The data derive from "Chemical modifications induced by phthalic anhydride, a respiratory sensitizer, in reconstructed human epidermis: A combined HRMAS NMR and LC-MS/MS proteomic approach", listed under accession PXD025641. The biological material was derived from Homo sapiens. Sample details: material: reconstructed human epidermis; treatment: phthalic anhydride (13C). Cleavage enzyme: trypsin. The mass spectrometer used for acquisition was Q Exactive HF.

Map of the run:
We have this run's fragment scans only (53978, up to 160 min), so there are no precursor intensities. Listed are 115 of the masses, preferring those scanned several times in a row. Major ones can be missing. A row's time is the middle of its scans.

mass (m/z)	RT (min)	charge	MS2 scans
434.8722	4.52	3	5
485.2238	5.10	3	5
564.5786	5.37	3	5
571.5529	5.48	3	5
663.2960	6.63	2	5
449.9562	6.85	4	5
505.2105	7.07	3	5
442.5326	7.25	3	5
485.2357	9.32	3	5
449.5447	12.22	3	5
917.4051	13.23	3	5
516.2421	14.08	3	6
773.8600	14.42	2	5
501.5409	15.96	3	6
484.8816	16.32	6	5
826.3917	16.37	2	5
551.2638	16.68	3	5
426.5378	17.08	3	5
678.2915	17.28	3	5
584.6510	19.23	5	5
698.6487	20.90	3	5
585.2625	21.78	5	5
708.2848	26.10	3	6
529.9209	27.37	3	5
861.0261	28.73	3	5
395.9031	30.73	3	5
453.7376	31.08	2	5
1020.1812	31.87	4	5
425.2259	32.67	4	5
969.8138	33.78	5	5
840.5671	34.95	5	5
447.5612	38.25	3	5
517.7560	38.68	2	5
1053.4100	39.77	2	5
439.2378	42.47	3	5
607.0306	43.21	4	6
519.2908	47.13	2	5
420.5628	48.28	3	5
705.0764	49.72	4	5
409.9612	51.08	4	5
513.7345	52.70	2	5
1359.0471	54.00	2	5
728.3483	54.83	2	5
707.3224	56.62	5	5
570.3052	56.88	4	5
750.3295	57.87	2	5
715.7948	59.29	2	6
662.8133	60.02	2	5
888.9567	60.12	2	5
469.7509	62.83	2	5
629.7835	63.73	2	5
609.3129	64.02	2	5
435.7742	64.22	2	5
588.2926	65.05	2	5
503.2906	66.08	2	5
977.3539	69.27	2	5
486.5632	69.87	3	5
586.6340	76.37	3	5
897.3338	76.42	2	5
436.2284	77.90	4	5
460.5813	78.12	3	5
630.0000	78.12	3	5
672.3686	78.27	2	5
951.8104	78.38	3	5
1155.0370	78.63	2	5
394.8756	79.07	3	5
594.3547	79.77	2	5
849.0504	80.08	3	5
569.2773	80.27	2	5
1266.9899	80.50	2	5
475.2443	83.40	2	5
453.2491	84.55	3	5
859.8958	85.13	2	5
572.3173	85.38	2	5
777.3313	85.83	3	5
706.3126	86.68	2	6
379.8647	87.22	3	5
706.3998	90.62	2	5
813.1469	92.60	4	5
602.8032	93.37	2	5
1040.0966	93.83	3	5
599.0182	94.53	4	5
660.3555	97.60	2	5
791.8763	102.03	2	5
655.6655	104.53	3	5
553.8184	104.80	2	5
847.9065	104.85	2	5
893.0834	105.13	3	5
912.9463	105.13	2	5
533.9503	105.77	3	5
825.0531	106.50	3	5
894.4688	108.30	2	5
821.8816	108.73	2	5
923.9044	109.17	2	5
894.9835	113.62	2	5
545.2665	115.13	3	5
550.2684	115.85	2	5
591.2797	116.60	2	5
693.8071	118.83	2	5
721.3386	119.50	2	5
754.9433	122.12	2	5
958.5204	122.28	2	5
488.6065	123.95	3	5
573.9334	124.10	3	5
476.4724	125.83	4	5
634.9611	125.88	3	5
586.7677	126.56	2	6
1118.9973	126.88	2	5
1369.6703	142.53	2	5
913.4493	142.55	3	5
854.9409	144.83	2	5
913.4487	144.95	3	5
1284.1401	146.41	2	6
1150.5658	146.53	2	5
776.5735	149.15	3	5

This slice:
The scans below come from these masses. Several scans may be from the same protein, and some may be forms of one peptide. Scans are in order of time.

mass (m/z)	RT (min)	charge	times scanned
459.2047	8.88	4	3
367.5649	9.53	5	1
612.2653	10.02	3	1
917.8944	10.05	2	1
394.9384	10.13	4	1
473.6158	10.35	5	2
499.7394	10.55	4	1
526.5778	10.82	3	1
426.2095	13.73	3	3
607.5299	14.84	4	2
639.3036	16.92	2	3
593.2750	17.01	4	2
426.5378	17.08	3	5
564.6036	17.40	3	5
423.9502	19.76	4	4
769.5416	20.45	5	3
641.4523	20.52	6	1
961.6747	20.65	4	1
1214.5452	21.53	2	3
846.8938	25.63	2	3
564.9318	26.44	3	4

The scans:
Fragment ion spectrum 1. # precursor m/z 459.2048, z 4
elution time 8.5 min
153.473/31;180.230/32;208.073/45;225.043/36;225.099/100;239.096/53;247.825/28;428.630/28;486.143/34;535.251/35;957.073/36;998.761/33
Rank 1: SHQEDRAGHGHSADSSR, probability 60%
Annotation:
153.473/31 n/a;180.230/32 n/a;208.073/45 n/a;225.043/36 n/a;225.099/100 b2;239.096/53 n/a;247.825/28 n/a;428.630/28 n/a;486.143/34 n/a;535.251/35 y5;957.073/36 n/a;998.761/33 n/a

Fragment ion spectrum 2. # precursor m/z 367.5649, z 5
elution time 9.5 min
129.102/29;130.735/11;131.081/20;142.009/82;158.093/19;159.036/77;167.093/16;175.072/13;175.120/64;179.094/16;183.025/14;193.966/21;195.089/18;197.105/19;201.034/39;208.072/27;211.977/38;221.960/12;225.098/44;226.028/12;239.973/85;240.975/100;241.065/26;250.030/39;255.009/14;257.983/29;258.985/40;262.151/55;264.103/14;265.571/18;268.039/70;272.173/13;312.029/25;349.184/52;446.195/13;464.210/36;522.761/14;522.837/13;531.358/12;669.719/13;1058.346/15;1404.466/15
Rank 1: SHQEDRAGHGHSADSSR, probability 90%
Annotation:
129.102/29 n/a;130.735/11 n/a;131.081/20 n/a;142.009/82 n/a;158.093/19 y1-NH3;159.036/77 n/a;167.093/16 n/a;175.072/13 n/a;175.120/64 y1;179.094/16 n/a;183.025/14 n/a;193.966/21 n/a;195.089/18 n/a;197.105/19 a2;201.034/39 n/a;208.072/27 n/a;211.977/38 n/a;221.960/12 n/a;225.098/44 b2;226.028/12 n/a;239.973/85 n/a;240.975/100 n/a;241.065/26 n/a;250.030/39 n/a;255.009/14 n/a;257.983/29 n/a;258.985/40 n/a;262.151/55 y2;264.103/14 n/a;265.571/18 n/a;268.039/70 n/a;272.173/13 n/a;312.029/25 n/a;349.184/52 y3;446.195/13 y4-H2O;464.210/36 y4;522.761/14 n/a;522.837/13 n/a;531.358/12 n/a;669.719/13 n/a;1058.346/15 n/a;1404.466/15 n/a

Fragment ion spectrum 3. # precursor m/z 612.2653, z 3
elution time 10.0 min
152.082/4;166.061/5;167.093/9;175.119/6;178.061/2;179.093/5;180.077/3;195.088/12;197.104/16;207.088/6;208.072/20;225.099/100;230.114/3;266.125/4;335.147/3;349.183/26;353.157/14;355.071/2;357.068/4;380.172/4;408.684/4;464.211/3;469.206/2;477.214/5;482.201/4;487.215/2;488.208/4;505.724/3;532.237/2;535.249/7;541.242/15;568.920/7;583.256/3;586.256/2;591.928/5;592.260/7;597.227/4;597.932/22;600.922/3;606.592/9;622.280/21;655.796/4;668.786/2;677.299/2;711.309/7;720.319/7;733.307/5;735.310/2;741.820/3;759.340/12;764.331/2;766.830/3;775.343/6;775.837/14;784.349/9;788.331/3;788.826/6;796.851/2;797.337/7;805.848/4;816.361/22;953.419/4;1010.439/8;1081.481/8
Relative to scan 2, this peptide measures about 0.99 Da heavier. Shared peaks include that scan's b2, y1, y3 and y4.
Rank 1: SHQEDR(cit)AGHGHSADSSR, probability 90%
Annotation:
152.082/4 n/a;166.061/5 n/a;167.093/9 GH-CO internal;175.119/6 y1;178.061/2 n/a;179.093/5 n/a;180.077/3 n/a;195.088/12 GH internal;197.104/16 a2;207.088/6 b2-H2O;208.072/20 n/a;225.099/100 b2;230.114/3 n/a;266.125/4 HQ internal;335.147/3 b3-H2O;349.183/26 y3;353.157/14 b3;355.071/2 n/a;357.068/4 n/a;380.172/4 y7++;408.684/4 y8++;464.211/3 y4;469.206/2 n/a;477.214/5 y9++;482.201/4 b4;487.215/2 n/a;488.208/4 n/a;505.724/3 y10++;532.237/2 y11-H2O++;535.249/7 y5;541.242/15 y11++;568.920/7 n/a;583.256/3 y16+++;586.256/2 n/a;591.928/5 n/a;592.260/7 n/a;597.227/4 b5;597.932/22 n/a;600.922/3 n/a;606.592/9 precursor-NH3+++;622.280/21 y6;655.796/4 n/a;668.786/2 y13-NH3++;677.299/2 y13++;711.309/7 n/a;720.319/7 n/a;733.307/5 y14-NH3++;735.310/2 n/a;741.820/3 y14++;759.340/12 y7;764.331/2 n/a;766.830/3 n/a;775.343/6 n/a;775.837/14 n/a;784.349/9 n/a;788.331/3 n/a;788.826/6 n/a;796.851/2 y15-H2O++;797.337/7 y15-NH3++;805.848/4 y15++;816.361/22 y8;953.419/4 y9;1010.439/8 y10;1081.481/8 y11

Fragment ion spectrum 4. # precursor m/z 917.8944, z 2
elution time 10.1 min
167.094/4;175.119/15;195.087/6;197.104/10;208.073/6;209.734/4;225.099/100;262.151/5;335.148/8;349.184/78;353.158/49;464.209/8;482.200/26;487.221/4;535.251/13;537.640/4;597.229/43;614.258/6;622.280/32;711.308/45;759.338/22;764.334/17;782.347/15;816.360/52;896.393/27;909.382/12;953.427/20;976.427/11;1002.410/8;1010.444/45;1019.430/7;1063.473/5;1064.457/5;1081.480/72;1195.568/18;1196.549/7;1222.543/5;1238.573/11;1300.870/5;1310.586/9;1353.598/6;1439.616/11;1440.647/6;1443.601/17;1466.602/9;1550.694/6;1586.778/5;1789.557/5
Same neutral mass as scan 3, at another charge and at about the same time. Recurring here: that scan's y4, y5, y6, y7, y8, y9, y10 and y11.
Rank 1: SHQEDR(cit)AGHGHSADSSR, probability 90%
Annotation:
167.094/4 GH-CO internal;175.119/15 y1;195.087/6 GH internal;197.104/10 a2;208.073/6 n/a;209.734/4 n/a;225.099/100 b2;262.151/5 y2;335.148/8 b3-H2O;349.184/78 y3;353.158/49 b3;464.209/8 y4;482.200/26 b4;487.221/4 n/a;535.251/13 y5;537.640/4 n/a;597.229/43 b5;614.258/6 n/a;622.280/32 y6;711.308/45 n/a;759.338/22 y7;764.334/17 n/a;782.347/15 n/a;816.360/52 y8;896.393/27 n/a;909.382/12 precursor-NH3++;953.427/20 y9;976.427/11 n/a;1002.410/8 b9-NH3;1010.444/45 y10;1019.430/7 b9;1063.473/5 y11-H2O;1064.457/5 y11-NH3;1081.480/72 y11;1195.568/18 n/a;1196.549/7 n/a;1222.543/5 n/a;1238.573/11 y12;1300.870/5 n/a;1310.586/9 n/a;1353.598/6 y13;1439.616/11 n/a;1440.647/6 n/a;1443.601/17 n/a;1466.602/9 n/a;1550.694/6 n/a;1586.778/5 n/a;1789.557/5 n/a

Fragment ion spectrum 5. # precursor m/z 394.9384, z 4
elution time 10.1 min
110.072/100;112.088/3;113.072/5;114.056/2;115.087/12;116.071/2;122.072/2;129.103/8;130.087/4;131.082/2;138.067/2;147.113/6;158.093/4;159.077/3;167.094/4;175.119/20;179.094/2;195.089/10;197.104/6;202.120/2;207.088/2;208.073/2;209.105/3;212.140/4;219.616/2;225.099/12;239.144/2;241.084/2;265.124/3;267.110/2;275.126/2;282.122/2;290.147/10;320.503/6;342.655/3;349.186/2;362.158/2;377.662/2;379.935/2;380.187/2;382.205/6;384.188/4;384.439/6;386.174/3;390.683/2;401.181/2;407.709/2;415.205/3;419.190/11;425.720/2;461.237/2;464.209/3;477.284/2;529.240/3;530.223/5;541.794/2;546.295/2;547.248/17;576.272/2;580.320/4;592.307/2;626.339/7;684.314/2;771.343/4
Rank 1: DGSRHPRSHQEDR, probability 99%
Annotation:
110.072/100 immonium H;112.088/3 immonium R-NH3;113.072/5 n/a;114.056/2 n/a;115.087/12 n/a;116.071/2 n/a;122.072/2 n/a;129.103/8 n/a;130.087/4 n/a;131.082/2 n/a;138.067/2 n/a;147.113/6 n/a;158.093/4 y1-NH3;159.077/3 n/a;167.094/4 n/a;175.119/20 y1;179.094/2 n/a;195.089/10 n/a;197.104/6 SH-CO internal;202.120/2 n/a;207.088/2 SH-H2O internal;208.073/2 n/a;209.105/3 n/a;212.140/4 n/a;219.616/2 n/a;225.099/12 SH internal;239.144/2 n/a;241.084/2 n/a;265.124/3 y4-H2O++;267.110/2 n/a;275.126/2 n/a;282.122/2 n/a;290.147/10 y2;320.503/6 n/a;342.655/3 y5++;349.186/2 n/a;362.158/2 n/a;377.662/2 y6-NH3++;379.935/2 n/a;380.187/2 n/a;382.205/6 n/a;384.188/4 n/a;384.439/6 n/a;386.174/3 y6++;390.683/2 precursor-NH3++++;401.181/2 y3-H2O;407.709/2 n/a;415.205/3 n/a;419.190/11 y3;425.720/2 n/a;461.237/2 n/a;464.209/3 n/a;477.284/2 n/a;529.240/3 y4-H2O;530.223/5 y4-NH3;541.794/2 n/a;546.295/2 n/a;547.248/17 y4;576.272/2 n/a;580.320/4 n/a;592.307/2 n/a;626.339/7 n/a;684.314/2 y5;771.343/4 y6

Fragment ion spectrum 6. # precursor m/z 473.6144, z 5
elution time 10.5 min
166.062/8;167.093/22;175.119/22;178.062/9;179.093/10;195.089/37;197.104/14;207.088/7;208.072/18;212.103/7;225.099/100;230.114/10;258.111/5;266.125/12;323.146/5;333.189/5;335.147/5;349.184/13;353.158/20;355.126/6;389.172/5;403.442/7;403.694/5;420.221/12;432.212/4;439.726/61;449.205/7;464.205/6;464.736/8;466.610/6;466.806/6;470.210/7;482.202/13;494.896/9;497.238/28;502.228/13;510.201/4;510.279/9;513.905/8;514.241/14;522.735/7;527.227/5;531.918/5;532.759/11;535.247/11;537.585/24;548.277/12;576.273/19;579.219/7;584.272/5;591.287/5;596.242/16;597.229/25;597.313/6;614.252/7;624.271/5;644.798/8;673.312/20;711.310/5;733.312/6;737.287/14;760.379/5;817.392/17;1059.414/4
Rank 1: SHQEDRAGHGHSADSSRQSGTR isolated at M+1, probability 90%
Annotation:
166.062/8 n/a;167.093/22 GH-CO internal;175.119/22 y1;178.062/9 n/a;179.093/10 n/a;195.089/37 GH internal;197.104/14 a2;207.088/7 b2-H2O;208.072/18 n/a;212.103/7 n/a;225.099/100 b2;230.114/10 QE-CO internal;258.111/5 QE internal;266.125/12 HQ internal;323.146/5 AGHG internal;333.189/5 y3;335.147/5 b3-H2O;349.184/13 n/a;353.158/20 b3;355.126/6 n/a;389.172/5 GHGH internal;403.442/7 n/a;403.694/5 n/a;420.221/12 y4;432.212/4 n/a;439.726/61 y8++;449.205/7 n/a;464.205/6 n/a;464.736/8 n/a;466.610/6 n/a;466.806/6 n/a;470.210/7 n/a;482.202/13 b4;494.896/9 y14+++;497.238/28 y9++;502.228/13 n/a;510.201/4 n/a;510.279/9 n/a;513.905/8 y15+++;514.241/14 y15+++ isotope;522.735/7 n/a;527.227/5 n/a;531.918/5 n/a;532.759/11 y10++;535.247/11 n/a;537.585/24 y16+++;548.277/12 y5;576.273/19 y11++;579.219/7 b5-H2O;584.272/5 n/a;591.287/5 n/a;596.242/16 n/a;597.229/25 b5;597.313/6 n/a;614.252/7 n/a;624.271/5 n/a;644.798/8 y12++;673.312/20 y13++;711.310/5 n/a;733.312/6 n/a;737.287/14 n/a;760.379/5 n/a;817.392/17 n/a;1059.414/4 n/a

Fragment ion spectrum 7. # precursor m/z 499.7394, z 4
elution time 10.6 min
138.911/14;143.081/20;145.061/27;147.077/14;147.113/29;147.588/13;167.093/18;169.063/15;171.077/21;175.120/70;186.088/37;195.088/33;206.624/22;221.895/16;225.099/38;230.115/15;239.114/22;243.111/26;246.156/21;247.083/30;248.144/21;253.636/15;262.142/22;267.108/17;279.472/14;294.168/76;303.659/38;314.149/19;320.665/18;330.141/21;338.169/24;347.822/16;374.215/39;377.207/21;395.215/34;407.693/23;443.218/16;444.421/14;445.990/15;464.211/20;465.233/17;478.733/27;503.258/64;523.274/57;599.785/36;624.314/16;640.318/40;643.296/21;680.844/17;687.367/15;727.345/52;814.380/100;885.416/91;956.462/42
Rank 1: RHTQTSSGGQAASSHEQAR, probability 99%
Annotation:
138.911/14 n/a;143.081/20 AA internal;145.061/27 SG internal;147.077/14 n/a;147.113/29 n/a;147.588/13 b2++;167.093/18 n/a;169.063/15 n/a;171.077/21 n/a;175.120/70 y1;186.088/37 GQ internal;195.088/33 n/a;206.624/22 n/a;221.895/16 n/a;225.099/38 SH internal;230.115/15 TQ internal;239.114/22 HT internal;243.111/26 GGQ internal;246.156/21 y2;247.083/30 n/a;248.144/21 n/a;253.636/15 n/a;262.142/22 b4++;267.108/17 HE internal;279.472/14 n/a;294.168/76 b2;303.659/38 b5-H2O++;314.149/19 GGQA internal;320.665/18 y5++;330.141/21 SGGQ internal;338.169/24 n/a;347.822/16 n/a;374.215/39 y3;377.207/21 b3-H2O;395.215/34 b3;407.693/23 y7++;443.218/16 y8++;444.421/14 n/a;445.990/15 n/a;464.211/20 n/a;465.233/17 n/a;478.733/27 y9++;503.258/64 y4;523.274/57 b4;599.785/36 y12++;624.314/16 b5;640.318/40 y5;643.296/21 y13++;680.844/17 n/a;687.367/15 n/a;727.345/52 y6;814.380/100 y7;885.416/91 y8;956.462/42 y9

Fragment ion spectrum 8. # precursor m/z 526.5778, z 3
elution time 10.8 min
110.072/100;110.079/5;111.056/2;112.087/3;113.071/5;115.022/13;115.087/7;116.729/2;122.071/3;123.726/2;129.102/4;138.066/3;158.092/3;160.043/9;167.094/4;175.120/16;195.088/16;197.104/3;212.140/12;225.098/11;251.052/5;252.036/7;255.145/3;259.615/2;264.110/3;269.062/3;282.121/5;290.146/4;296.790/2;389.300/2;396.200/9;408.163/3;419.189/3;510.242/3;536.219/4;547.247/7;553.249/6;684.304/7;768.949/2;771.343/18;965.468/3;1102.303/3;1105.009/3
Rank 1: DGSRHPRSHQEDR isolated at M+1, probability 90%
Annotation:
110.072/100 immonium H;110.079/5 n/a;111.056/2 n/a;112.087/3 immonium R-NH3;113.071/5 n/a;115.022/13 n/a;115.087/7 n/a;116.729/2 n/a;122.071/3 n/a;123.726/2 n/a;129.102/4 n/a;138.066/3 n/a;158.092/3 y1-NH3;160.043/9 n/a;167.094/4 n/a;175.120/16 y1;195.088/16 n/a;197.104/3 SH-CO internal;212.140/12 n/a;225.098/11 SH internal;251.052/5 n/a;252.036/7 n/a;255.145/3 n/a;259.615/2 n/a;264.110/3 n/a;269.062/3 n/a;282.121/5 n/a;290.146/4 y2;296.790/2 n/a;389.300/2 n/a;396.200/9 n/a;408.163/3 n/a;419.189/3 y3;510.242/3 n/a;536.219/4 b5-NH3;547.247/7 y4;553.249/6 b5;684.304/7 y5;768.949/2 n/a;771.343/18 y6;965.468/3 n/a;1102.303/3 n/a;1105.009/3 n/a

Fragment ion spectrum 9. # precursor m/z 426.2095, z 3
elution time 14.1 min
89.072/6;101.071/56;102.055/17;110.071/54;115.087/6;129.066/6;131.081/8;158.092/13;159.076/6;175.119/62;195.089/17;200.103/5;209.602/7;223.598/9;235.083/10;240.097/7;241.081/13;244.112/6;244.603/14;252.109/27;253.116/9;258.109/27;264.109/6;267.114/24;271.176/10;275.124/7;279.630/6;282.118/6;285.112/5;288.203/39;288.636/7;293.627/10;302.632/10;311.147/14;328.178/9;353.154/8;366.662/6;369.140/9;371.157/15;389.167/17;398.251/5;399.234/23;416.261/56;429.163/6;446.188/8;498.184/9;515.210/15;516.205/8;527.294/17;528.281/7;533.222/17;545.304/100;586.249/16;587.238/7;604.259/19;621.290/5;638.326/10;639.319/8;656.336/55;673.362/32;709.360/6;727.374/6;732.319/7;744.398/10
Rank 1: NHHGSAQEQLR, probability 99%
Annotation:
89.072/6 n/a;101.071/56 immonium Q;102.055/17 immonium E;110.071/54 immonium H;115.087/6 n/a;129.066/6 n/a;131.081/8 SA-CO internal;158.092/13 y1-NH3;159.076/6 SA internal;175.119/62 y1;195.089/17 b3++;200.103/5 AQ internal;209.602/7 n/a;223.598/9 b4++;235.083/10 b2-NH3;240.097/7 n/a;241.081/13 n/a;244.112/6 n/a;244.603/14 n/a;252.109/27 b2;253.116/9 n/a;258.109/27 b5-H2O++;264.109/6 HGS-H2O internal;267.114/24 b5++;271.176/10 y2-NH3;275.124/7 HH internal;279.630/6 n/a;282.118/6 HGS internal;285.112/5 n/a;288.203/39 y2;288.636/7 n/a;293.627/10 b6-H2O++;302.632/10 b6++;311.147/14 n/a;328.178/9 y5-H2O++;353.154/8 HGSA internal;366.662/6 b7++;369.140/9 n/a;371.157/15 b3-H2O;389.167/17 b3;398.251/5 y3-H2O;399.234/23 y3-NH3;416.261/56 y3;429.163/6 b4-NH3;446.188/8 b4;498.184/9 n/a;515.210/15 b5-H2O;516.205/8 n/a;527.294/17 y4-H2O;528.281/7 y4-NH3;533.222/17 b5;545.304/100 y4;586.249/16 b6-H2O;587.238/7 b6-NH3;604.259/19 b6;621.290/5 n/a;638.326/10 n/a;639.319/8 n/a;656.336/55 y5-NH3;673.362/32 y5;709.360/6 n/a;727.374/6 y6-NH3;732.319/7 b7;744.398/10 y6

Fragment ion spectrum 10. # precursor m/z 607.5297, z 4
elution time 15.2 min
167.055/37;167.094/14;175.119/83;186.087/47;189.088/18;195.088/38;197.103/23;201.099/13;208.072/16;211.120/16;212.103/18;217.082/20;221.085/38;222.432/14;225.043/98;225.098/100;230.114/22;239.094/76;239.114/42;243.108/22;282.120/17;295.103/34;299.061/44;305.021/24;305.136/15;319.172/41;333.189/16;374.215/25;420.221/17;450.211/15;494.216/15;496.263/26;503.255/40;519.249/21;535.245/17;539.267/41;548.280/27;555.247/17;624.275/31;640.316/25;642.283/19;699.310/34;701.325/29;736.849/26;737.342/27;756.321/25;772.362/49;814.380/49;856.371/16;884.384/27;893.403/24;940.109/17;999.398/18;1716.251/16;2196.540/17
Rank 1: HTQTSSGGQAASSHEQARSSAGER, probability 90%
Annotation:
167.055/37 n/a;167.094/14 n/a;175.119/83 y1;186.087/47 n/a;189.088/18 n/a;195.088/38 n/a;197.103/23 n/a;201.099/13 n/a;208.072/16 n/a;211.120/16 a2;212.103/18 AAS-H2O internal;217.082/20 n/a;221.085/38 n/a;222.432/14 n/a;225.043/98 n/a;225.098/100 n/a;230.114/22 AAS internal;239.094/76 n/a;239.114/42 b2;243.108/22 GGQ internal;282.120/17 n/a;295.103/34 n/a;299.061/44 n/a;305.021/24 n/a;305.136/15 n/a;319.172/41 n/a;333.189/16 n/a;374.215/25 n/a;420.221/17 n/a;450.211/15 b4-H2O;494.216/15 n/a;496.263/26 n/a;503.255/40 n/a;519.249/21 y5;535.245/17 n/a;539.267/41 n/a;548.280/27 n/a;555.247/17 b5;624.275/31 b6-H2O;640.316/25 n/a;642.283/19 b6;699.310/34 b7;701.325/29 y13++;736.849/26 y14++;737.342/27 n/a;756.321/25 b8;772.362/49 y15++;814.380/49 n/a;856.371/16 n/a;884.384/27 b9;893.403/24 y18++;940.109/17 n/a;999.398/18 n/a;1716.251/16 n/a;2196.540/17 n/a

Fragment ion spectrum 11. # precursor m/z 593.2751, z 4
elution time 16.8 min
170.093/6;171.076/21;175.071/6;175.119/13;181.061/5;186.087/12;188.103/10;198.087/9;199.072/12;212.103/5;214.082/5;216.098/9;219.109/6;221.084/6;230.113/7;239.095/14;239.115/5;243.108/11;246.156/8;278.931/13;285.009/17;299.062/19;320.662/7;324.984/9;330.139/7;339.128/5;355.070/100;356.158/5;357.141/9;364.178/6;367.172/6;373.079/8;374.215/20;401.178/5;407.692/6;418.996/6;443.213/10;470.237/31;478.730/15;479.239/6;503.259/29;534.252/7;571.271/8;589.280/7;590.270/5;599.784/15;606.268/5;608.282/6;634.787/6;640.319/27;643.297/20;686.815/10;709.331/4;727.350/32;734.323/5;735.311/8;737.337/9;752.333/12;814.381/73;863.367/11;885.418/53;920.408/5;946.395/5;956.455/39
Compared with scan 7, the neutral mass is about 374.14 Da heavier. Recurring here: that scan's y7, y7++, y8, y8++, y9, y9++, y12++ and y13++.
Rank 1: QSGTR(cit)HTQTSSGGQAASSHEQAR, probability 99%
Annotation:
170.093/6 n/a;171.076/21 n/a;175.071/6 SS internal;175.119/13 y1;181.061/5 n/a;186.087/12 GQ internal;188.103/10 a2;198.087/9 b2-H2O;199.072/12 b2-NH3;212.103/5 TQ-H2O internal;214.082/5 n/a;216.098/9 b2;219.109/6 n/a;221.084/6 n/a;230.113/7 TQ internal;239.095/14 n/a;239.115/5 HT internal;243.108/11 GGQ internal;246.156/8 y2;278.931/13 n/a;285.009/17 n/a;299.062/19 n/a;320.662/7 y5++;324.984/9 n/a;330.139/7 SGGQ internal;339.128/5 n/a;355.070/100 n/a;356.158/5 b4-H2O;357.141/9 b4-NH3;364.178/6 y6++;367.172/6 HTQ internal;373.079/8 n/a;374.215/20 y3;401.178/5 n/a;407.692/6 y7++;418.996/6 n/a;443.213/10 y8++;470.237/31 n/a;478.730/15 y9++;479.239/6 n/a;503.259/29 y4;534.252/7 b10-H2O++;571.271/8 y11++;589.280/7 n/a;590.270/5 n/a;599.784/15 y12++;606.268/5 b12-H2O++;608.282/6 n/a;634.787/6 b13-H2O++;640.319/27 y5;643.297/20 y13++;686.815/10 y14++;709.331/4 n/a;727.350/32 y6;734.323/5 n/a;735.311/8 n/a;737.337/9 y15++;752.333/12 b7-NH3;814.381/73 y7;863.367/11 n/a;885.418/53 y8;920.408/5 n/a;946.395/5 n/a;956.455/39 y9

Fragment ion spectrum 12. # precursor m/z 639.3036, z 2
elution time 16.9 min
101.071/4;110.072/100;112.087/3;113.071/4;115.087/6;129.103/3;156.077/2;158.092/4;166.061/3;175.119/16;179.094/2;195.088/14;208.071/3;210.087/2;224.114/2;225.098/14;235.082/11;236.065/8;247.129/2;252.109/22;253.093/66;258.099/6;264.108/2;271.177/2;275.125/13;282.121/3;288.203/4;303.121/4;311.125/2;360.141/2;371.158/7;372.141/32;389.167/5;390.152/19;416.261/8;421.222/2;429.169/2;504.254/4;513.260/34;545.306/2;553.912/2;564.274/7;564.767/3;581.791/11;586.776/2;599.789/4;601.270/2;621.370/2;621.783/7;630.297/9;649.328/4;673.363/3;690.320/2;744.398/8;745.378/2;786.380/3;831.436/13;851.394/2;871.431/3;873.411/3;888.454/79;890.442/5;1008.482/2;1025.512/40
Relative to scan 9, the neutral mass is about 0.99 Da heavier. Shared peaks include that scan's y1, y2, y3, y4, y5 and y6. Shifted by that mass, divided by the ion's charge: scan 9's b2 to 253.093, b3 to 390.152, b6++ to 303.121.
Rank 1: N(deam)HHGSAQEQLR, probability 90%; or NHHGSAQEQLR isolated at M+1, probability 5%
Annotation, assuming the first:
101.071/4 immonium Q;110.072/100 immonium H;112.087/3 immonium R-NH3;113.071/4 n/a;115.087/6 n/a;129.103/3 n/a;156.077/2 n/a;158.092/4 y1-NH3;166.061/3 n/a;175.119/16 y1;179.094/2 n/a;195.088/14 HG internal;208.071/3 n/a;210.087/2 n/a;224.114/2 n/a;225.098/14 a2;235.082/11 b2-H2O;236.065/8 b2-NH3;247.129/2 HH-CO internal;252.109/22 n/a;253.093/66 b2;258.099/6 n/a;264.108/2 HGS-H2O internal;271.177/2 y2-NH3;275.125/13 HH internal;282.121/3 HGS internal;288.203/4 y2;303.121/4 b6++;311.125/2 n/a;360.141/2 n/a;371.158/7 n/a;372.141/32 b3-H2O;389.167/5 n/a;390.152/19 b3;416.261/8 y3;421.222/2 n/a;429.169/2 n/a;504.254/4 y9-H2O++;513.260/34 y9++;545.306/2 y4;553.912/2 n/a;564.274/7 n/a;564.767/3 n/a;581.791/11 y10++;586.776/2 n/a;599.789/4 n/a;601.270/2 n/a;621.370/2 n/a;621.783/7 n/a;630.297/9 precursor-H2O++;649.328/4 n/a;673.363/3 y5;690.320/2 n/a;744.398/8 y6;745.378/2 n/a;786.380/3 n/a;831.436/13 y7;851.394/2 n/a;871.431/3 y8-NH3;873.411/3 n/a;888.454/79 y8;890.442/5 n/a;1008.482/2 y9-NH3;1025.512/40 y9

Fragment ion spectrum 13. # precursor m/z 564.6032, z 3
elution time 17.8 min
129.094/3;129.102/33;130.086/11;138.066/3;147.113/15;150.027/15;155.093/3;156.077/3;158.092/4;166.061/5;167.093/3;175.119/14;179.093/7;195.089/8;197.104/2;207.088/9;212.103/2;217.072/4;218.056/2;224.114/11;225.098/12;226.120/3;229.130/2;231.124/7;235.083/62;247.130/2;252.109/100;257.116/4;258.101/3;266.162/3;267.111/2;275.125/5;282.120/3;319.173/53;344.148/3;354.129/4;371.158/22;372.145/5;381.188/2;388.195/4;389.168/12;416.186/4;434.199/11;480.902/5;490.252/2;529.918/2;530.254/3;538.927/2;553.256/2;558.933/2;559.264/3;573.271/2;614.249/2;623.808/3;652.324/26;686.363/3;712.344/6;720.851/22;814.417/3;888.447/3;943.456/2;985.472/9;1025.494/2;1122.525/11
Against scan 9, this peptide measures about 415.18 Da heavier. The peaks in common include scan 9's b2, b3, b3++ and y1.
Rank 1: NHHGSAQEQLRDGSR, probability 99%
Annotation:
129.094/3 n/a;129.102/33 n/a;130.086/11 n/a;138.066/3 n/a;147.113/15 n/a;150.027/15 n/a;155.093/3 n/a;156.077/3 n/a;158.092/4 y1-NH3;166.061/5 n/a;167.093/3 n/a;175.119/14 y1;179.093/7 n/a;195.089/8 b3++;197.104/2 n/a;207.088/9 n/a;212.103/2 n/a;217.072/4 n/a;218.056/2 n/a;224.114/11 a2;225.098/12 n/a;226.120/3 n/a;229.130/2 n/a;231.124/7 n/a;235.083/62 b2-NH3;247.130/2 HH-CO internal;252.109/100 b2;257.116/4 n/a;258.101/3 n/a;266.162/3 n/a;267.111/2 n/a;275.125/5 HH internal;282.120/3 HGS internal;319.173/53 y3;344.148/3 n/a;354.129/4 n/a;371.158/22 b3-H2O;372.145/5 b3-NH3;381.188/2 n/a;388.195/4 n/a;389.168/12 b3;416.186/4 y4-H2O;434.199/11 y4;480.902/5 y13+++;490.252/2 n/a;529.918/2 n/a;530.254/3 n/a;538.927/2 n/a;553.256/2 n/a;558.933/2 precursor-NH3+++;559.264/3 precursor-NH3+++ isotope;573.271/2 y5-NH3;614.249/2 n/a;623.808/3 y11++;652.324/26 y12++;686.363/3 y6-NH3;712.344/6 y13-NH3++;720.851/22 y13++;814.417/3 y7-NH3;888.447/3 n/a;943.456/2 y8-NH3;985.472/9 n/a;1025.494/2 n/a;1122.525/11 n/a

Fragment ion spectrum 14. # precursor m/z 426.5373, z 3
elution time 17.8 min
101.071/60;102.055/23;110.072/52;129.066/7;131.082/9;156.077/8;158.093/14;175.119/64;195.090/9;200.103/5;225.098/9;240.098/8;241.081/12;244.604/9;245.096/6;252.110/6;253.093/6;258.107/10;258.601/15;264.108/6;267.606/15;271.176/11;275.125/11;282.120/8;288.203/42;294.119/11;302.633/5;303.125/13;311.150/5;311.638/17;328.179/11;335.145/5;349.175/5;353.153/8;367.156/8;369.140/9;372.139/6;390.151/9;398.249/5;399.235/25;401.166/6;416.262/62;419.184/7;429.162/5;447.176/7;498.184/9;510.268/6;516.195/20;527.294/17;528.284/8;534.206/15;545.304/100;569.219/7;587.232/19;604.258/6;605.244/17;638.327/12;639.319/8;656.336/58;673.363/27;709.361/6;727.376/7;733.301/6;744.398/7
Same neutral mass as scan 12, in a different charge state. The peaks in common include that scan's b3, b6++, y1, y2, y3, y4, y5 and y6.
Rank 1: N(deam)HHGSAQEQLR, probability 98%
Annotation:
101.071/60 immonium Q;102.055/23 immonium E;110.072/52 immonium H;129.066/7 n/a;131.082/9 n/a;156.077/8 n/a;158.093/14 y1-NH3;175.119/64 y1;195.090/9 HG internal;200.103/5 AQ internal;225.098/9 a2;240.098/8 QE-H2O internal;241.081/12 n/a;244.604/9 n/a;245.096/6 n/a;252.110/6 n/a;253.093/6 b2;258.107/10 QE internal;258.601/15 b5-H2O++;264.108/6 HGS-H2O internal;267.606/15 b5++;271.176/11 y2-NH3;275.125/11 HH internal;282.120/8 HGS internal;288.203/42 y2;294.119/11 b6-H2O++;302.633/5 n/a;303.125/13 b6++;311.150/5 n/a;311.638/17 n/a;328.179/11 y5-H2O++;335.145/5 n/a;349.175/5 n/a;353.153/8 n/a;367.156/8 b7++;369.140/9 n/a;372.139/6 b3-H2O;390.151/9 b3;398.249/5 y3-H2O;399.235/25 y3-NH3;401.166/6 n/a;416.262/62 y3;419.184/7 n/a;429.162/5 b4-H2O;447.176/7 b4;498.184/9 n/a;510.268/6 n/a;516.195/20 b5-H2O;527.294/17 y4-H2O;528.284/8 n/a;534.206/15 b5;545.304/100 y4;569.219/7 n/a;587.232/19 b6-H2O;604.258/6 n/a;605.244/17 b6;638.327/12 n/a;639.319/8 n/a;656.336/58 y5-NH3;673.363/27 y5;709.361/6 n/a;727.376/7 y6-NH3;733.301/6 b7;744.398/7 y6

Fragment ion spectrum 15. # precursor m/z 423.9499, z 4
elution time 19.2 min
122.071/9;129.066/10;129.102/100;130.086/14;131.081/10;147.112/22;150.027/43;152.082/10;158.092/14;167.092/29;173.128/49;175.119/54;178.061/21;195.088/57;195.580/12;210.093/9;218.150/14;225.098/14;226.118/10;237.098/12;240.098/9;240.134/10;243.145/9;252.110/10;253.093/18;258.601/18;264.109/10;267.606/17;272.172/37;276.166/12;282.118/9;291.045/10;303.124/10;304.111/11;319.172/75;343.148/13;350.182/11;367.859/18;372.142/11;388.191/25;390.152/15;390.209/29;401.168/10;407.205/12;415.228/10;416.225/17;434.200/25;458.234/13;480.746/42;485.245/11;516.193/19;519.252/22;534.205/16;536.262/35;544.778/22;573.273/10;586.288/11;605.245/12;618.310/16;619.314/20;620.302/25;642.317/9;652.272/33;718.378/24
Compared with scan 13, the neutral mass is about 0.98 Da heavier. The peaks in common include that scan's y1, y3 and y4. Shifted by that mass, divided by the ion's charge: that scan's b2 to 253.093, b3 to 390.152, b3++ to 195.580.
Rank 1: N(deam)HHGSAQEQLRDGSR, probability 98%
Annotation:
122.071/9 n/a;129.066/10 n/a;129.102/100 n/a;130.086/14 n/a;131.081/10 n/a;147.112/22 n/a;150.027/43 n/a;152.082/10 n/a;158.092/14 y1-NH3;167.092/29 n/a;173.128/49 n/a;175.119/54 y1;178.061/21 n/a;195.088/57 n/a;195.580/12 b3++;210.093/9 n/a;218.150/14 n/a;225.098/14 a2;226.118/10 n/a;237.098/12 n/a;240.098/9 n/a;240.134/10 n/a;243.145/9 n/a;252.110/10 n/a;253.093/18 b2;258.601/18 b5-H2O++;264.109/10 HGS-H2O internal;267.606/17 b5++;272.172/37 n/a;276.166/12 n/a;282.118/9 HGS internal;291.045/10 n/a;303.124/10 b6++;304.111/11 n/a;319.172/75 y3;343.148/13 n/a;350.182/11 n/a;367.859/18 n/a;372.142/11 b3-H2O;388.191/25 n/a;390.152/15 b3;390.209/29 n/a;401.168/10 n/a;407.205/12 n/a;415.228/10 n/a;416.225/17 y7++;434.200/25 y4;458.234/13 n/a;480.746/42 y8++;485.245/11 n/a;516.193/19 b5-H2O;519.252/22 n/a;534.205/16 b5;536.262/35 y9-NH3++;544.778/22 y9++;573.273/10 y5-NH3;586.288/11 n/a;605.245/12 b6;618.310/16 n/a;619.314/20 n/a;620.302/25 n/a;642.317/9 n/a;652.272/33 n/a;718.378/24 n/a

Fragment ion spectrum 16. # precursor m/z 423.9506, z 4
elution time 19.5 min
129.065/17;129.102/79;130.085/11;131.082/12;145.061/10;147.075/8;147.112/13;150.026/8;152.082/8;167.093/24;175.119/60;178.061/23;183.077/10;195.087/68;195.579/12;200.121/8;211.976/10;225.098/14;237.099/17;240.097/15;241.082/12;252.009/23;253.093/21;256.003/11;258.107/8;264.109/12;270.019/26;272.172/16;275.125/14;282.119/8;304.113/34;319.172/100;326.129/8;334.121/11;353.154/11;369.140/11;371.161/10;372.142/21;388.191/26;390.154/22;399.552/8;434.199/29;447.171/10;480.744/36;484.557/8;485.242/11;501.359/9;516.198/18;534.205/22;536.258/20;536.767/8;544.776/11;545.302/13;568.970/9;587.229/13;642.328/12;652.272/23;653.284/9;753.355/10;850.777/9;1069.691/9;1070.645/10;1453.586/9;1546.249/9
Same precursor as scan 15 and at about the same time. Shared peaks include scan 15's b3, b3++, b5, y1, y3, y4, y8++ and y9++.
Rank 1: N(deam)HHGSAQEQLRDGSR, probability 99%
Annotation:
129.065/17 n/a;129.102/79 n/a;130.085/11 n/a;131.082/12 n/a;145.061/10 n/a;147.075/8 n/a;147.112/13 n/a;150.026/8 n/a;152.082/8 n/a;167.093/24 n/a;175.119/60 y1;178.061/23 n/a;183.077/10 n/a;195.087/68 n/a;195.579/12 b3++;200.121/8 n/a;211.976/10 n/a;225.098/14 a2;237.099/17 n/a;240.097/15 n/a;241.082/12 n/a;252.009/23 n/a;253.093/21 b2;256.003/11 n/a;258.107/8 n/a;264.109/12 HGS-H2O internal;270.019/26 n/a;272.172/16 n/a;275.125/14 n/a;282.119/8 HGS internal;304.113/34 n/a;319.172/100 y3;326.129/8 n/a;334.121/11 n/a;353.154/11 HGSA internal;369.140/11 n/a;371.161/10 n/a;372.142/21 b3-H2O;388.191/26 n/a;390.154/22 b3;399.552/8 n/a;434.199/29 y4;447.171/10 b4;480.744/36 y8++;484.557/8 n/a;485.242/11 n/a;501.359/9 n/a;516.198/18 b5-H2O;534.205/22 b5;536.258/20 y9-NH3++;536.767/8 n/a;544.776/11 y9++;545.302/13 n/a;568.970/9 n/a;587.229/13 b6-H2O;642.328/12 n/a;652.272/23 n/a;653.284/9 n/a;753.355/10 n/a;850.777/9 n/a;1069.691/9 n/a;1070.645/10 n/a;1453.586/9 n/a;1546.249/9 n/a

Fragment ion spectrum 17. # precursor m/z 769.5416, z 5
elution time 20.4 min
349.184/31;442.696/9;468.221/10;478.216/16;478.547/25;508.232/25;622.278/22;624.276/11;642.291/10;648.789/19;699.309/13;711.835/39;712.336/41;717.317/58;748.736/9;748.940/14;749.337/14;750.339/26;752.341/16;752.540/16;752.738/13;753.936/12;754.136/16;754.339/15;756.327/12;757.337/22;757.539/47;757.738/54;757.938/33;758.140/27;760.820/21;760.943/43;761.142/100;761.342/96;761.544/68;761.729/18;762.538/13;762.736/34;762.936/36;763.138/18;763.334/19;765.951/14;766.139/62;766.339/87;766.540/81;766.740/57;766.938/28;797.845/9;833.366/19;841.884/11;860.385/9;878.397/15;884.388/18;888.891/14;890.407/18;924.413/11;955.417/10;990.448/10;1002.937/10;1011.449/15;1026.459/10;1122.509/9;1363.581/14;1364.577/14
Rank 1: HTQTSSGGQAASSHEQARSSAGERHGSHHQQSADSSR isolated at M+2, probability 75%; or HTQTSSGGQAASSHEQ(deam)ARSSAGERHGSHHQQSADSSR isolated at M+1, probability 5%; or HTQTSSGGQAASSHEQARSSAGERHGSHHQ(deam)QSADSSR isolated at M+1, probability 5%
Annotation, assuming the first:
349.184/31 y3;442.696/9 b9++;468.221/10 b4;478.216/16 b10++;478.547/25 y13+++;508.232/25 y9++;622.278/22 y6;624.276/11 b6-H2O;642.291/10 b6;648.789/19 y12++;699.309/13 b7;711.835/39 n/a;712.336/41 n/a;717.317/58 y13++;748.736/9 n/a;748.940/14 n/a;749.337/14 n/a;750.339/26 y7;752.341/16 n/a;752.540/16 n/a;752.738/13 n/a;753.936/12 n/a;754.136/16 n/a;754.339/15 n/a;756.327/12 b8;757.337/22 n/a;757.539/47 n/a;757.738/54 n/a;757.938/33 n/a;758.140/27 n/a;760.820/21 n/a;760.943/43 n/a;761.142/100 n/a;761.342/96 n/a;761.544/68 n/a;761.729/18 n/a;762.538/13 n/a;762.736/34 n/a;762.936/36 n/a;763.138/18 n/a;763.334/19 n/a;765.951/14 n/a;766.139/62 n/a;766.339/87 n/a;766.540/81 n/a;766.740/57 n/a;766.938/28 n/a;797.845/9 b16++;833.366/19 b17++;841.884/11 n/a;860.385/9 y8-H2O;878.397/15 y8;884.388/18 b9;888.891/14 n/a;890.407/18 n/a;924.413/11 n/a;955.417/10 b10;990.448/10 n/a;1002.937/10 n/a;1011.449/15 n/a;1026.459/10 b11;1122.509/9 n/a;1363.581/14 n/a;1364.577/14 n/a

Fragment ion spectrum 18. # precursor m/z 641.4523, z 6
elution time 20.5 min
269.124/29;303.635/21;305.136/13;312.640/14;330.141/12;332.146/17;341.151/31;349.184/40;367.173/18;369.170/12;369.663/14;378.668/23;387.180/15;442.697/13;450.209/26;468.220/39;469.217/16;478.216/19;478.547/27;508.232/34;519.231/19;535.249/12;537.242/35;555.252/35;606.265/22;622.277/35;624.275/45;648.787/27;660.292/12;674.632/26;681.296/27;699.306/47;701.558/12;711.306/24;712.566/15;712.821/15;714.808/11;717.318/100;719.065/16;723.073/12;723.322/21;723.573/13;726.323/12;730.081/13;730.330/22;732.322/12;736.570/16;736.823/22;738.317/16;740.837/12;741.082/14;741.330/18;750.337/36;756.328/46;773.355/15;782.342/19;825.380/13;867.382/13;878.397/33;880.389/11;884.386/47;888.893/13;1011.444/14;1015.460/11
Rank 1: HTQTSSGGQAASSHEQARSSAGERHGSHHQQSADSSR isolated at M+2, probability 50%; or HTQTSSGGQAASSHEQ(deam)ARSSAGERHGSHHQQSADSSR isolated at M+1, probability 40%
Annotation, assuming the first:
269.124/29 b5-H2O++;303.635/21 n/a;305.136/13 n/a;312.640/14 b6-H2O++;330.141/12 SGGQ internal;332.146/17 n/a;341.151/31 b7-H2O++;349.184/40 y3;367.173/18 b3;369.170/12 n/a;369.663/14 b8-H2O++;378.668/23 b8++;387.180/15 n/a;442.697/13 b9++;450.209/26 b4-H2O;468.220/39 b4;469.217/16 n/a;478.216/19 b10++;478.547/27 y13+++;508.232/34 y9++;519.231/19 n/a;535.249/12 y5;537.242/35 b5-H2O;555.252/35 b5;606.265/22 n/a;622.277/35 y6;624.275/45 b6-H2O;648.787/27 y12++;660.292/12 b14-H2O++;674.632/26 n/a;681.296/27 b7-H2O;699.306/47 b7;701.558/12 n/a;711.306/24 n/a;712.566/15 n/a;712.821/15 n/a;714.808/11 n/a;717.318/100 y13++;719.065/16 n/a;723.073/12 n/a;723.322/21 n/a;723.573/13 n/a;726.323/12 n/a;730.081/13 n/a;730.330/22 n/a;732.322/12 y7-H2O;736.570/16 n/a;736.823/22 n/a;738.317/16 b8-H2O;740.837/12 n/a;741.082/14 n/a;741.330/18 n/a;750.337/36 y7;756.328/46 b8;773.355/15 n/a;782.342/19 n/a;825.380/13 n/a;867.382/13 n/a;878.397/33 y8;880.389/11 n/a;884.386/47 b9;888.893/13 n/a;1011.444/14 n/a;1015.460/11 y9

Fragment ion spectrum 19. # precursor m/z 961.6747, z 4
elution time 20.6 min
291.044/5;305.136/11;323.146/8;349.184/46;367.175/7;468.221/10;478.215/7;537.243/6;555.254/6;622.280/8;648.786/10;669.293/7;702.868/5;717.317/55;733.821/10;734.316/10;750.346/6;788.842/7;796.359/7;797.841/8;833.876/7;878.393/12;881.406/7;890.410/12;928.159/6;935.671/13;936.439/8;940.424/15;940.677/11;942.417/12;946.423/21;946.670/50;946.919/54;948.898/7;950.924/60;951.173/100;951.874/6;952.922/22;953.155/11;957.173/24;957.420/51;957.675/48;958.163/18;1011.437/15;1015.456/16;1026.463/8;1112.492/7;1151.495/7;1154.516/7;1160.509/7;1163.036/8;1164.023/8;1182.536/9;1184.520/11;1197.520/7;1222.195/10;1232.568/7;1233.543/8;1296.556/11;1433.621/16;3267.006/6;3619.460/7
Rank 1: HTQTSSGGQAASSHEQARSSAGERHGSHHQQSADSSR isolated at M+2, probability 65%; or HTQTSSGGQAASSHEQ(deam)ARSSAGERHGSHHQQSADSSR isolated at M+1, probability 20%
Annotation, assuming the first:
291.044/5 n/a;305.136/11 n/a;323.146/8 n/a;349.184/46 y3;367.175/7 b3;468.221/10 b4;478.215/7 b10++;537.243/6 b5-H2O;555.254/6 b5;622.280/8 y6;648.786/10 y12++;669.293/7 b14++;702.868/5 n/a;717.317/55 y13++;733.821/10 b15++;734.316/10 b15++ isotope;750.346/6 y7;788.842/7 b16-H2O++;796.359/7 n/a;797.841/8 b16++;833.876/7 n/a;878.393/12 y8;881.406/7 y24+++;890.410/12 n/a;928.159/6 n/a;935.671/13 n/a;936.439/8 n/a;940.424/15 n/a;940.677/11 n/a;942.417/12 n/a;946.423/21 b19-NH3++;946.670/50 n/a;946.919/54 b19-NH3++ isotope;948.898/7 n/a;950.924/60 n/a;951.173/100 n/a;951.874/6 n/a;952.922/22 n/a;953.155/11 n/a;957.173/24 n/a;957.420/51 n/a;957.675/48 n/a;958.163/18 n/a;1011.437/15 n/a;1015.456/16 y9;1026.463/8 b11;1112.492/7 n/a;1151.495/7 n/a;1154.516/7 n/a;1160.509/7 n/a;1163.036/8 n/a;1164.023/8 n/a;1182.536/9 b13-H2O;1184.520/11 n/a;1197.520/7 n/a;1222.195/10 n/a;1232.568/7 n/a;1233.543/8 n/a;1296.556/11 y12;1433.621/16 y13;3267.006/6 n/a;3619.460/7 n/a

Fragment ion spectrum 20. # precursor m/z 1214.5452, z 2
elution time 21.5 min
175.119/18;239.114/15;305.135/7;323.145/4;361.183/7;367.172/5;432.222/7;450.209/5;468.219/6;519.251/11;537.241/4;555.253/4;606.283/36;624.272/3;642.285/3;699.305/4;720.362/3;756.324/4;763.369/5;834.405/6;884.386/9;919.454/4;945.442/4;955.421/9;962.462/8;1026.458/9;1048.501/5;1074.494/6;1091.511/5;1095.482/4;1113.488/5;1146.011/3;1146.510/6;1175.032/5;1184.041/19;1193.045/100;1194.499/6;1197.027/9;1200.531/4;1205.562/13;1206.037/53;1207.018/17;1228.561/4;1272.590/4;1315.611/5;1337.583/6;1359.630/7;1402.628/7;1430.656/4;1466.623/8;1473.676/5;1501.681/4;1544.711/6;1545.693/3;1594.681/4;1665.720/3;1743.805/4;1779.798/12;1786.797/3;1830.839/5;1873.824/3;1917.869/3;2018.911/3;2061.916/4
Compared with scan 10, the neutral mass is about 0.99 Da heavier. Recurring here: scan 10's b2, b5, b6, b7, b8, b9, y1 and y5.
Rank 1: HTQTSSGGQAASSHEQAR(cit)SSAGER, probability 90%
Annotation:
175.119/18 y1;239.114/15 b2;305.135/7 n/a;323.145/4 n/a;361.183/7 y3;367.172/5 b3;432.222/7 y4;450.209/5 b4-H2O;468.219/6 b4;519.251/11 y5;537.241/4 b5-H2O;555.253/4 b5;606.283/36 y6;624.272/3 b6-H2O;642.285/3 b6;699.305/4 b7;720.362/3 n/a;756.324/4 b8;763.369/5 y7;834.405/6 y8;884.386/9 b9;919.454/4 n/a;945.442/4 y9-NH3;955.421/9 b10;962.462/8 y9;1026.458/9 b11;1048.501/5 n/a;1074.494/6 n/a;1091.511/5 y10;1095.482/4 y22++;1113.488/5 b12;1146.011/3 y23++;1146.510/6 y23++ isotope;1175.032/5 n/a;1184.041/19 n/a;1193.045/100 n/a;1194.499/6 n/a;1197.027/9 n/a;1200.531/4 b13;1205.562/13 n/a;1206.037/53 precursor-NH3++;1207.018/17 n/a;1228.561/4 y11;1272.590/4 n/a;1315.611/5 y12;1337.583/6 b14;1359.630/7 n/a;1402.628/7 y13;1430.656/4 n/a;1466.623/8 b15;1473.676/5 y14;1501.681/4 n/a;1544.711/6 y15;1545.693/3 n/a;1594.681/4 b16;1665.720/3 b17;1743.805/4 n/a;1779.798/12 n/a;1786.797/3 y18;1830.839/5 n/a;1873.824/3 y19;1917.869/3 n/a;2018.911/3 n/a;2061.916/4 y21

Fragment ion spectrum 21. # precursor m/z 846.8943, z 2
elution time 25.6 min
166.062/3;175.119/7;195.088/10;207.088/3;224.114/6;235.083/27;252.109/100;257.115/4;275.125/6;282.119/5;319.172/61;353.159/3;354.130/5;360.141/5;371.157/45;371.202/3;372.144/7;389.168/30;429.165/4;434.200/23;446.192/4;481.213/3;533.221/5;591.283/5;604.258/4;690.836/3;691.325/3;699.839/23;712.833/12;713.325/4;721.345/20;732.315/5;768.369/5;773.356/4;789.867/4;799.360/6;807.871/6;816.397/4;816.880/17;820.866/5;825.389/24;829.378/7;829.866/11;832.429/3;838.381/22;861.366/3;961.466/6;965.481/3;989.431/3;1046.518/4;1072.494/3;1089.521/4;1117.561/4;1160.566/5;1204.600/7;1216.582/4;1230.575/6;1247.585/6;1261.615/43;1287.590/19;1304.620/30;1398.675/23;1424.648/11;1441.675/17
Same neutral mass as scan 16, at another charge, but 6 min later. A modification may sit on another residue here, which would move the fragments between the two sites. Recurring here: that scan's y1, y3 and y4.
Rank 1: NHHGSAQEQLR(cit)DGSR, probability 90%
Annotation:
166.062/3 n/a;175.119/7 y1;195.088/10 HG internal;207.088/3 n/a;224.114/6 a2;235.083/27 b2-NH3;252.109/100 b2;257.115/4 n/a;275.125/6 HH internal;282.119/5 HGS internal;319.172/61 y3;353.159/3 HGSA internal;354.130/5 n/a;360.141/5 n/a;371.157/45 b3-H2O;371.202/3 n/a;372.144/7 b3-NH3;389.168/30 b3;429.165/4 b4-NH3;434.200/23 y4;446.192/4 b4;481.213/3 n/a;533.221/5 b5;591.283/5 y5;604.258/4 b6;690.836/3 n/a;691.325/3 n/a;699.839/23 n/a;712.833/12 y13-NH3++;713.325/4 n/a;721.345/20 y13++;732.315/5 b7;768.369/5 n/a;773.356/4 n/a;789.867/4 y14++;799.360/6 n/a;807.871/6 n/a;816.397/4 n/a;816.880/17 n/a;820.866/5 n/a;825.389/24 n/a;829.378/7 n/a;829.866/11 n/a;832.429/3 y7;838.381/22 precursor-NH3++;861.366/3 b8;961.466/6 y8;965.481/3 n/a;989.431/3 b9;1046.518/4 n/a;1072.494/3 y9-NH3;1089.521/4 y9;1117.561/4 n/a;1160.566/5 y10;1204.600/7 n/a;1216.582/4 n/a;1230.575/6 y11-NH3;1247.585/6 y11;1261.615/43 n/a;1287.590/19 y12-NH3;1304.620/30 y12;1398.675/23 n/a;1424.648/11 y13-NH3;1441.675/17 y13

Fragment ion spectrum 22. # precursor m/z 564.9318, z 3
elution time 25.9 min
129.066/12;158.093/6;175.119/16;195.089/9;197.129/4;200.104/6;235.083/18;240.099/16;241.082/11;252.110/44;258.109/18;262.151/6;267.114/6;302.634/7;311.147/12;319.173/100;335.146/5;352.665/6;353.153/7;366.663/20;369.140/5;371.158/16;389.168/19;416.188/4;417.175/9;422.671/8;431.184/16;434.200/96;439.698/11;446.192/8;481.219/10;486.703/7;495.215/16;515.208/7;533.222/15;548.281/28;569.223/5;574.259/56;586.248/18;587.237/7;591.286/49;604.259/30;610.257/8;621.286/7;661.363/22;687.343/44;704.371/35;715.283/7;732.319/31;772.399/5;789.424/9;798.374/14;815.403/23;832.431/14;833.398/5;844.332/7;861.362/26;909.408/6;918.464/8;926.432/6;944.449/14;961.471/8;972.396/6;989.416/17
The same neutral mass as scan 16, at another charge, but 6 min later. A modification may sit on another residue here, which would move the fragments between the two sites. The peaks in common include scan 16's y1, y3 and y4.
Rank 1: NHHGSAQEQLR(cit)DGSR, probability 90%
Annotation:
129.066/12 n/a;158.093/6 y1-NH3;175.119/16 y1;195.089/9 b3++;197.129/4 n/a;200.104/6 AQ internal;235.083/18 b2-NH3;240.099/16 n/a;241.082/11 n/a;252.110/44 b2;258.109/18 b5-H2O++;262.151/6 y2;267.114/6 b5++;302.634/7 b6++;311.147/12 n/a;319.173/100 y3;335.146/5 n/a;352.665/6 n/a;353.153/7 n/a;366.663/20 b7++;369.140/5 n/a;371.158/16 b3-H2O;389.168/19 b3;416.188/4 y4-H2O;417.175/9 y4-NH3;422.671/8 b8-NH3++;431.184/16 b8++;434.200/96 y4;439.698/11 n/a;446.192/8 b4;481.219/10 n/a;486.703/7 b9-NH3++;495.215/16 b9++;515.208/7 b5-H2O;533.222/15 b5;548.281/28 n/a;569.223/5 n/a;574.259/56 y5-NH3;586.248/18 b6-H2O;587.237/7 b6-NH3;591.286/49 y5;604.259/30 b6;610.257/8 n/a;621.286/7 n/a;661.363/22 n/a;687.343/44 y6-NH3;704.371/35 y6;715.283/7 n/a;732.319/31 b7;772.399/5 n/a;789.424/9 n/a;798.374/14 n/a;815.403/23 y7-NH3;832.431/14 y7;833.398/5 n/a;844.332/7 b8-NH3;861.362/26 b8;909.408/6 n/a;918.464/8 n/a;926.432/6 n/a;944.449/14 y8-NH3;961.471/8 y8;972.396/6 b9-NH3;989.416/17 b9

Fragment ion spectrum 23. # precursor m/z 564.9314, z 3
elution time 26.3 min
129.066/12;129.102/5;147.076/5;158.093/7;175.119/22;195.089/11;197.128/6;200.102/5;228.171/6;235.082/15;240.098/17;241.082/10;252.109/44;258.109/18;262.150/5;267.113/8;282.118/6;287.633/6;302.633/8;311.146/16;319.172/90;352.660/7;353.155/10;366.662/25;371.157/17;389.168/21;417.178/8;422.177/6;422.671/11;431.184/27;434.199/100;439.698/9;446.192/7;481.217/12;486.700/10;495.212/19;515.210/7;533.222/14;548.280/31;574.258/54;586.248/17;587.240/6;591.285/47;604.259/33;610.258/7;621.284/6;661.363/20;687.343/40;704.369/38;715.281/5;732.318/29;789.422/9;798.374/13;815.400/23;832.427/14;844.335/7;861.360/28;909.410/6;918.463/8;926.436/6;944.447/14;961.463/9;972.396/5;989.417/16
The same neutral mass as scan 16, in a different charge state, but 7 min later. A modification may sit on another residue here, which would move the fragments between the two sites. Shared peaks include that scan's y1, y3 and y4.
Rank 1: NHHGSAQEQLR(cit)DGSR, probability 90%
Annotation:
129.066/12 n/a;129.102/5 n/a;147.076/5 n/a;158.093/7 y1-NH3;175.119/22 y1;195.089/11 b3++;197.128/6 n/a;200.102/5 AQ internal;228.171/6 n/a;235.082/15 b2-NH3;240.098/17 n/a;241.082/10 n/a;252.109/44 b2;258.109/18 b5-H2O++;262.150/5 y2;267.113/8 b5++;282.118/6 HGS internal;287.633/6 y5-NH3++;302.633/8 b6++;311.146/16 n/a;319.172/90 y3;352.660/7 n/a;353.155/10 HGSA internal;366.662/25 b7++;371.157/17 b3-H2O;389.168/21 b3;417.178/8 n/a;422.177/6 b8-H2O++;422.671/11 b8-NH3++;431.184/27 b8++;434.199/100 y4;439.698/9 n/a;446.192/7 b4;481.217/12 n/a;486.700/10 b9-NH3++;495.212/19 b9++;515.210/7 b5-H2O;533.222/14 b5;548.280/31 n/a;574.258/54 y5-NH3;586.248/17 b6-H2O;587.240/6 n/a;591.285/47 y5;604.259/33 b6;610.258/7 n/a;621.284/6 n/a;661.363/20 n/a;687.343/40 y6-NH3;704.369/38 y6;715.281/5 n/a;732.318/29 b7;789.422/9 n/a;798.374/13 n/a;815.400/23 y7-NH3;832.427/14 y7;844.335/7 b8-NH3;861.360/28 b8;909.410/6 n/a;918.463/8 n/a;926.436/6 n/a;944.447/14 y8-NH3;961.463/9 y8;972.396/5 b9-NH3;989.417/16 b9

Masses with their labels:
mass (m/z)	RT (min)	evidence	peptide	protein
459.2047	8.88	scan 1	SHQEDRAGHGHSADSSR (uncertain)	FLG, if the peptide is right
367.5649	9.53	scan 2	SHQEDRAGHGHSADSSR	FLG
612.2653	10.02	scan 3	SHQEDR(cit)AGHGHSADSSR	FLG
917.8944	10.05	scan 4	SHQEDR(cit)AGHGHSADSSR	FLG
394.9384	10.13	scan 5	DGSRHPRSHQEDR	FLG
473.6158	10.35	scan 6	SHQEDRAGHGHSADSSRQSGTR isolated at M+1	FLG
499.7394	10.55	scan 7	RHTQTSSGGQAASSHEQAR	FLG
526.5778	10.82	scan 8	DGSRHPRSHQEDR isolated at M+1	FLG
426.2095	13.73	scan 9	NHHGSAQEQLR	FLG
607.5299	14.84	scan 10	HTQTSSGGQAASSHEQARSSAGER	FLG
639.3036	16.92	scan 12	N(deam)HHGSAQEQLR	FLG
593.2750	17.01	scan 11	QSGTR(cit)HTQTSSGGQAASSHEQAR	FLG
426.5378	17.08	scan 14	N(deam)HHGSAQEQLR	FLG
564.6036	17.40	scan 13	NHHGSAQEQLRDGSR	FLG
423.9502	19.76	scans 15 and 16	N(deam)HHGSAQEQLRDGSR	FLG
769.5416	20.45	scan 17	HTQTSSGGQAASSHEQARSSAGERHGSHHQQSADSSR isolated at M+2 (uncertain)	FLG
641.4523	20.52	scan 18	HTQTSSGGQAASSHEQARSSAGERHGSHHQQSADSSR isolated at M+2 (uncertain)	FLG
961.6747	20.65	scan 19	HTQTSSGGQAASSHEQARSSAGERHGSHHQQSADSSR isolated at M+2 (uncertain)	FLG
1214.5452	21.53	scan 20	HTQTSSGGQAASSHEQAR(cit)SSAGER	FLG
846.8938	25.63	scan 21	NHHGSAQEQLR(cit)DGSR	FLG
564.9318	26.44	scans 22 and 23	NHHGSAQEQLR(cit)DGSR	FLG

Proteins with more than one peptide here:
- Scans 2, 3, 4, 5, 6, 7, 8, 9, 10, 11, 12, 13, 14, 15, 16, 17, 18, 19, 20, 21, 22 and 23: 9 peptides of Filaggrin (FLG, P20930). These scans cover residues 2590-2666 of its 4061 residues. Scan 1 may belong here too.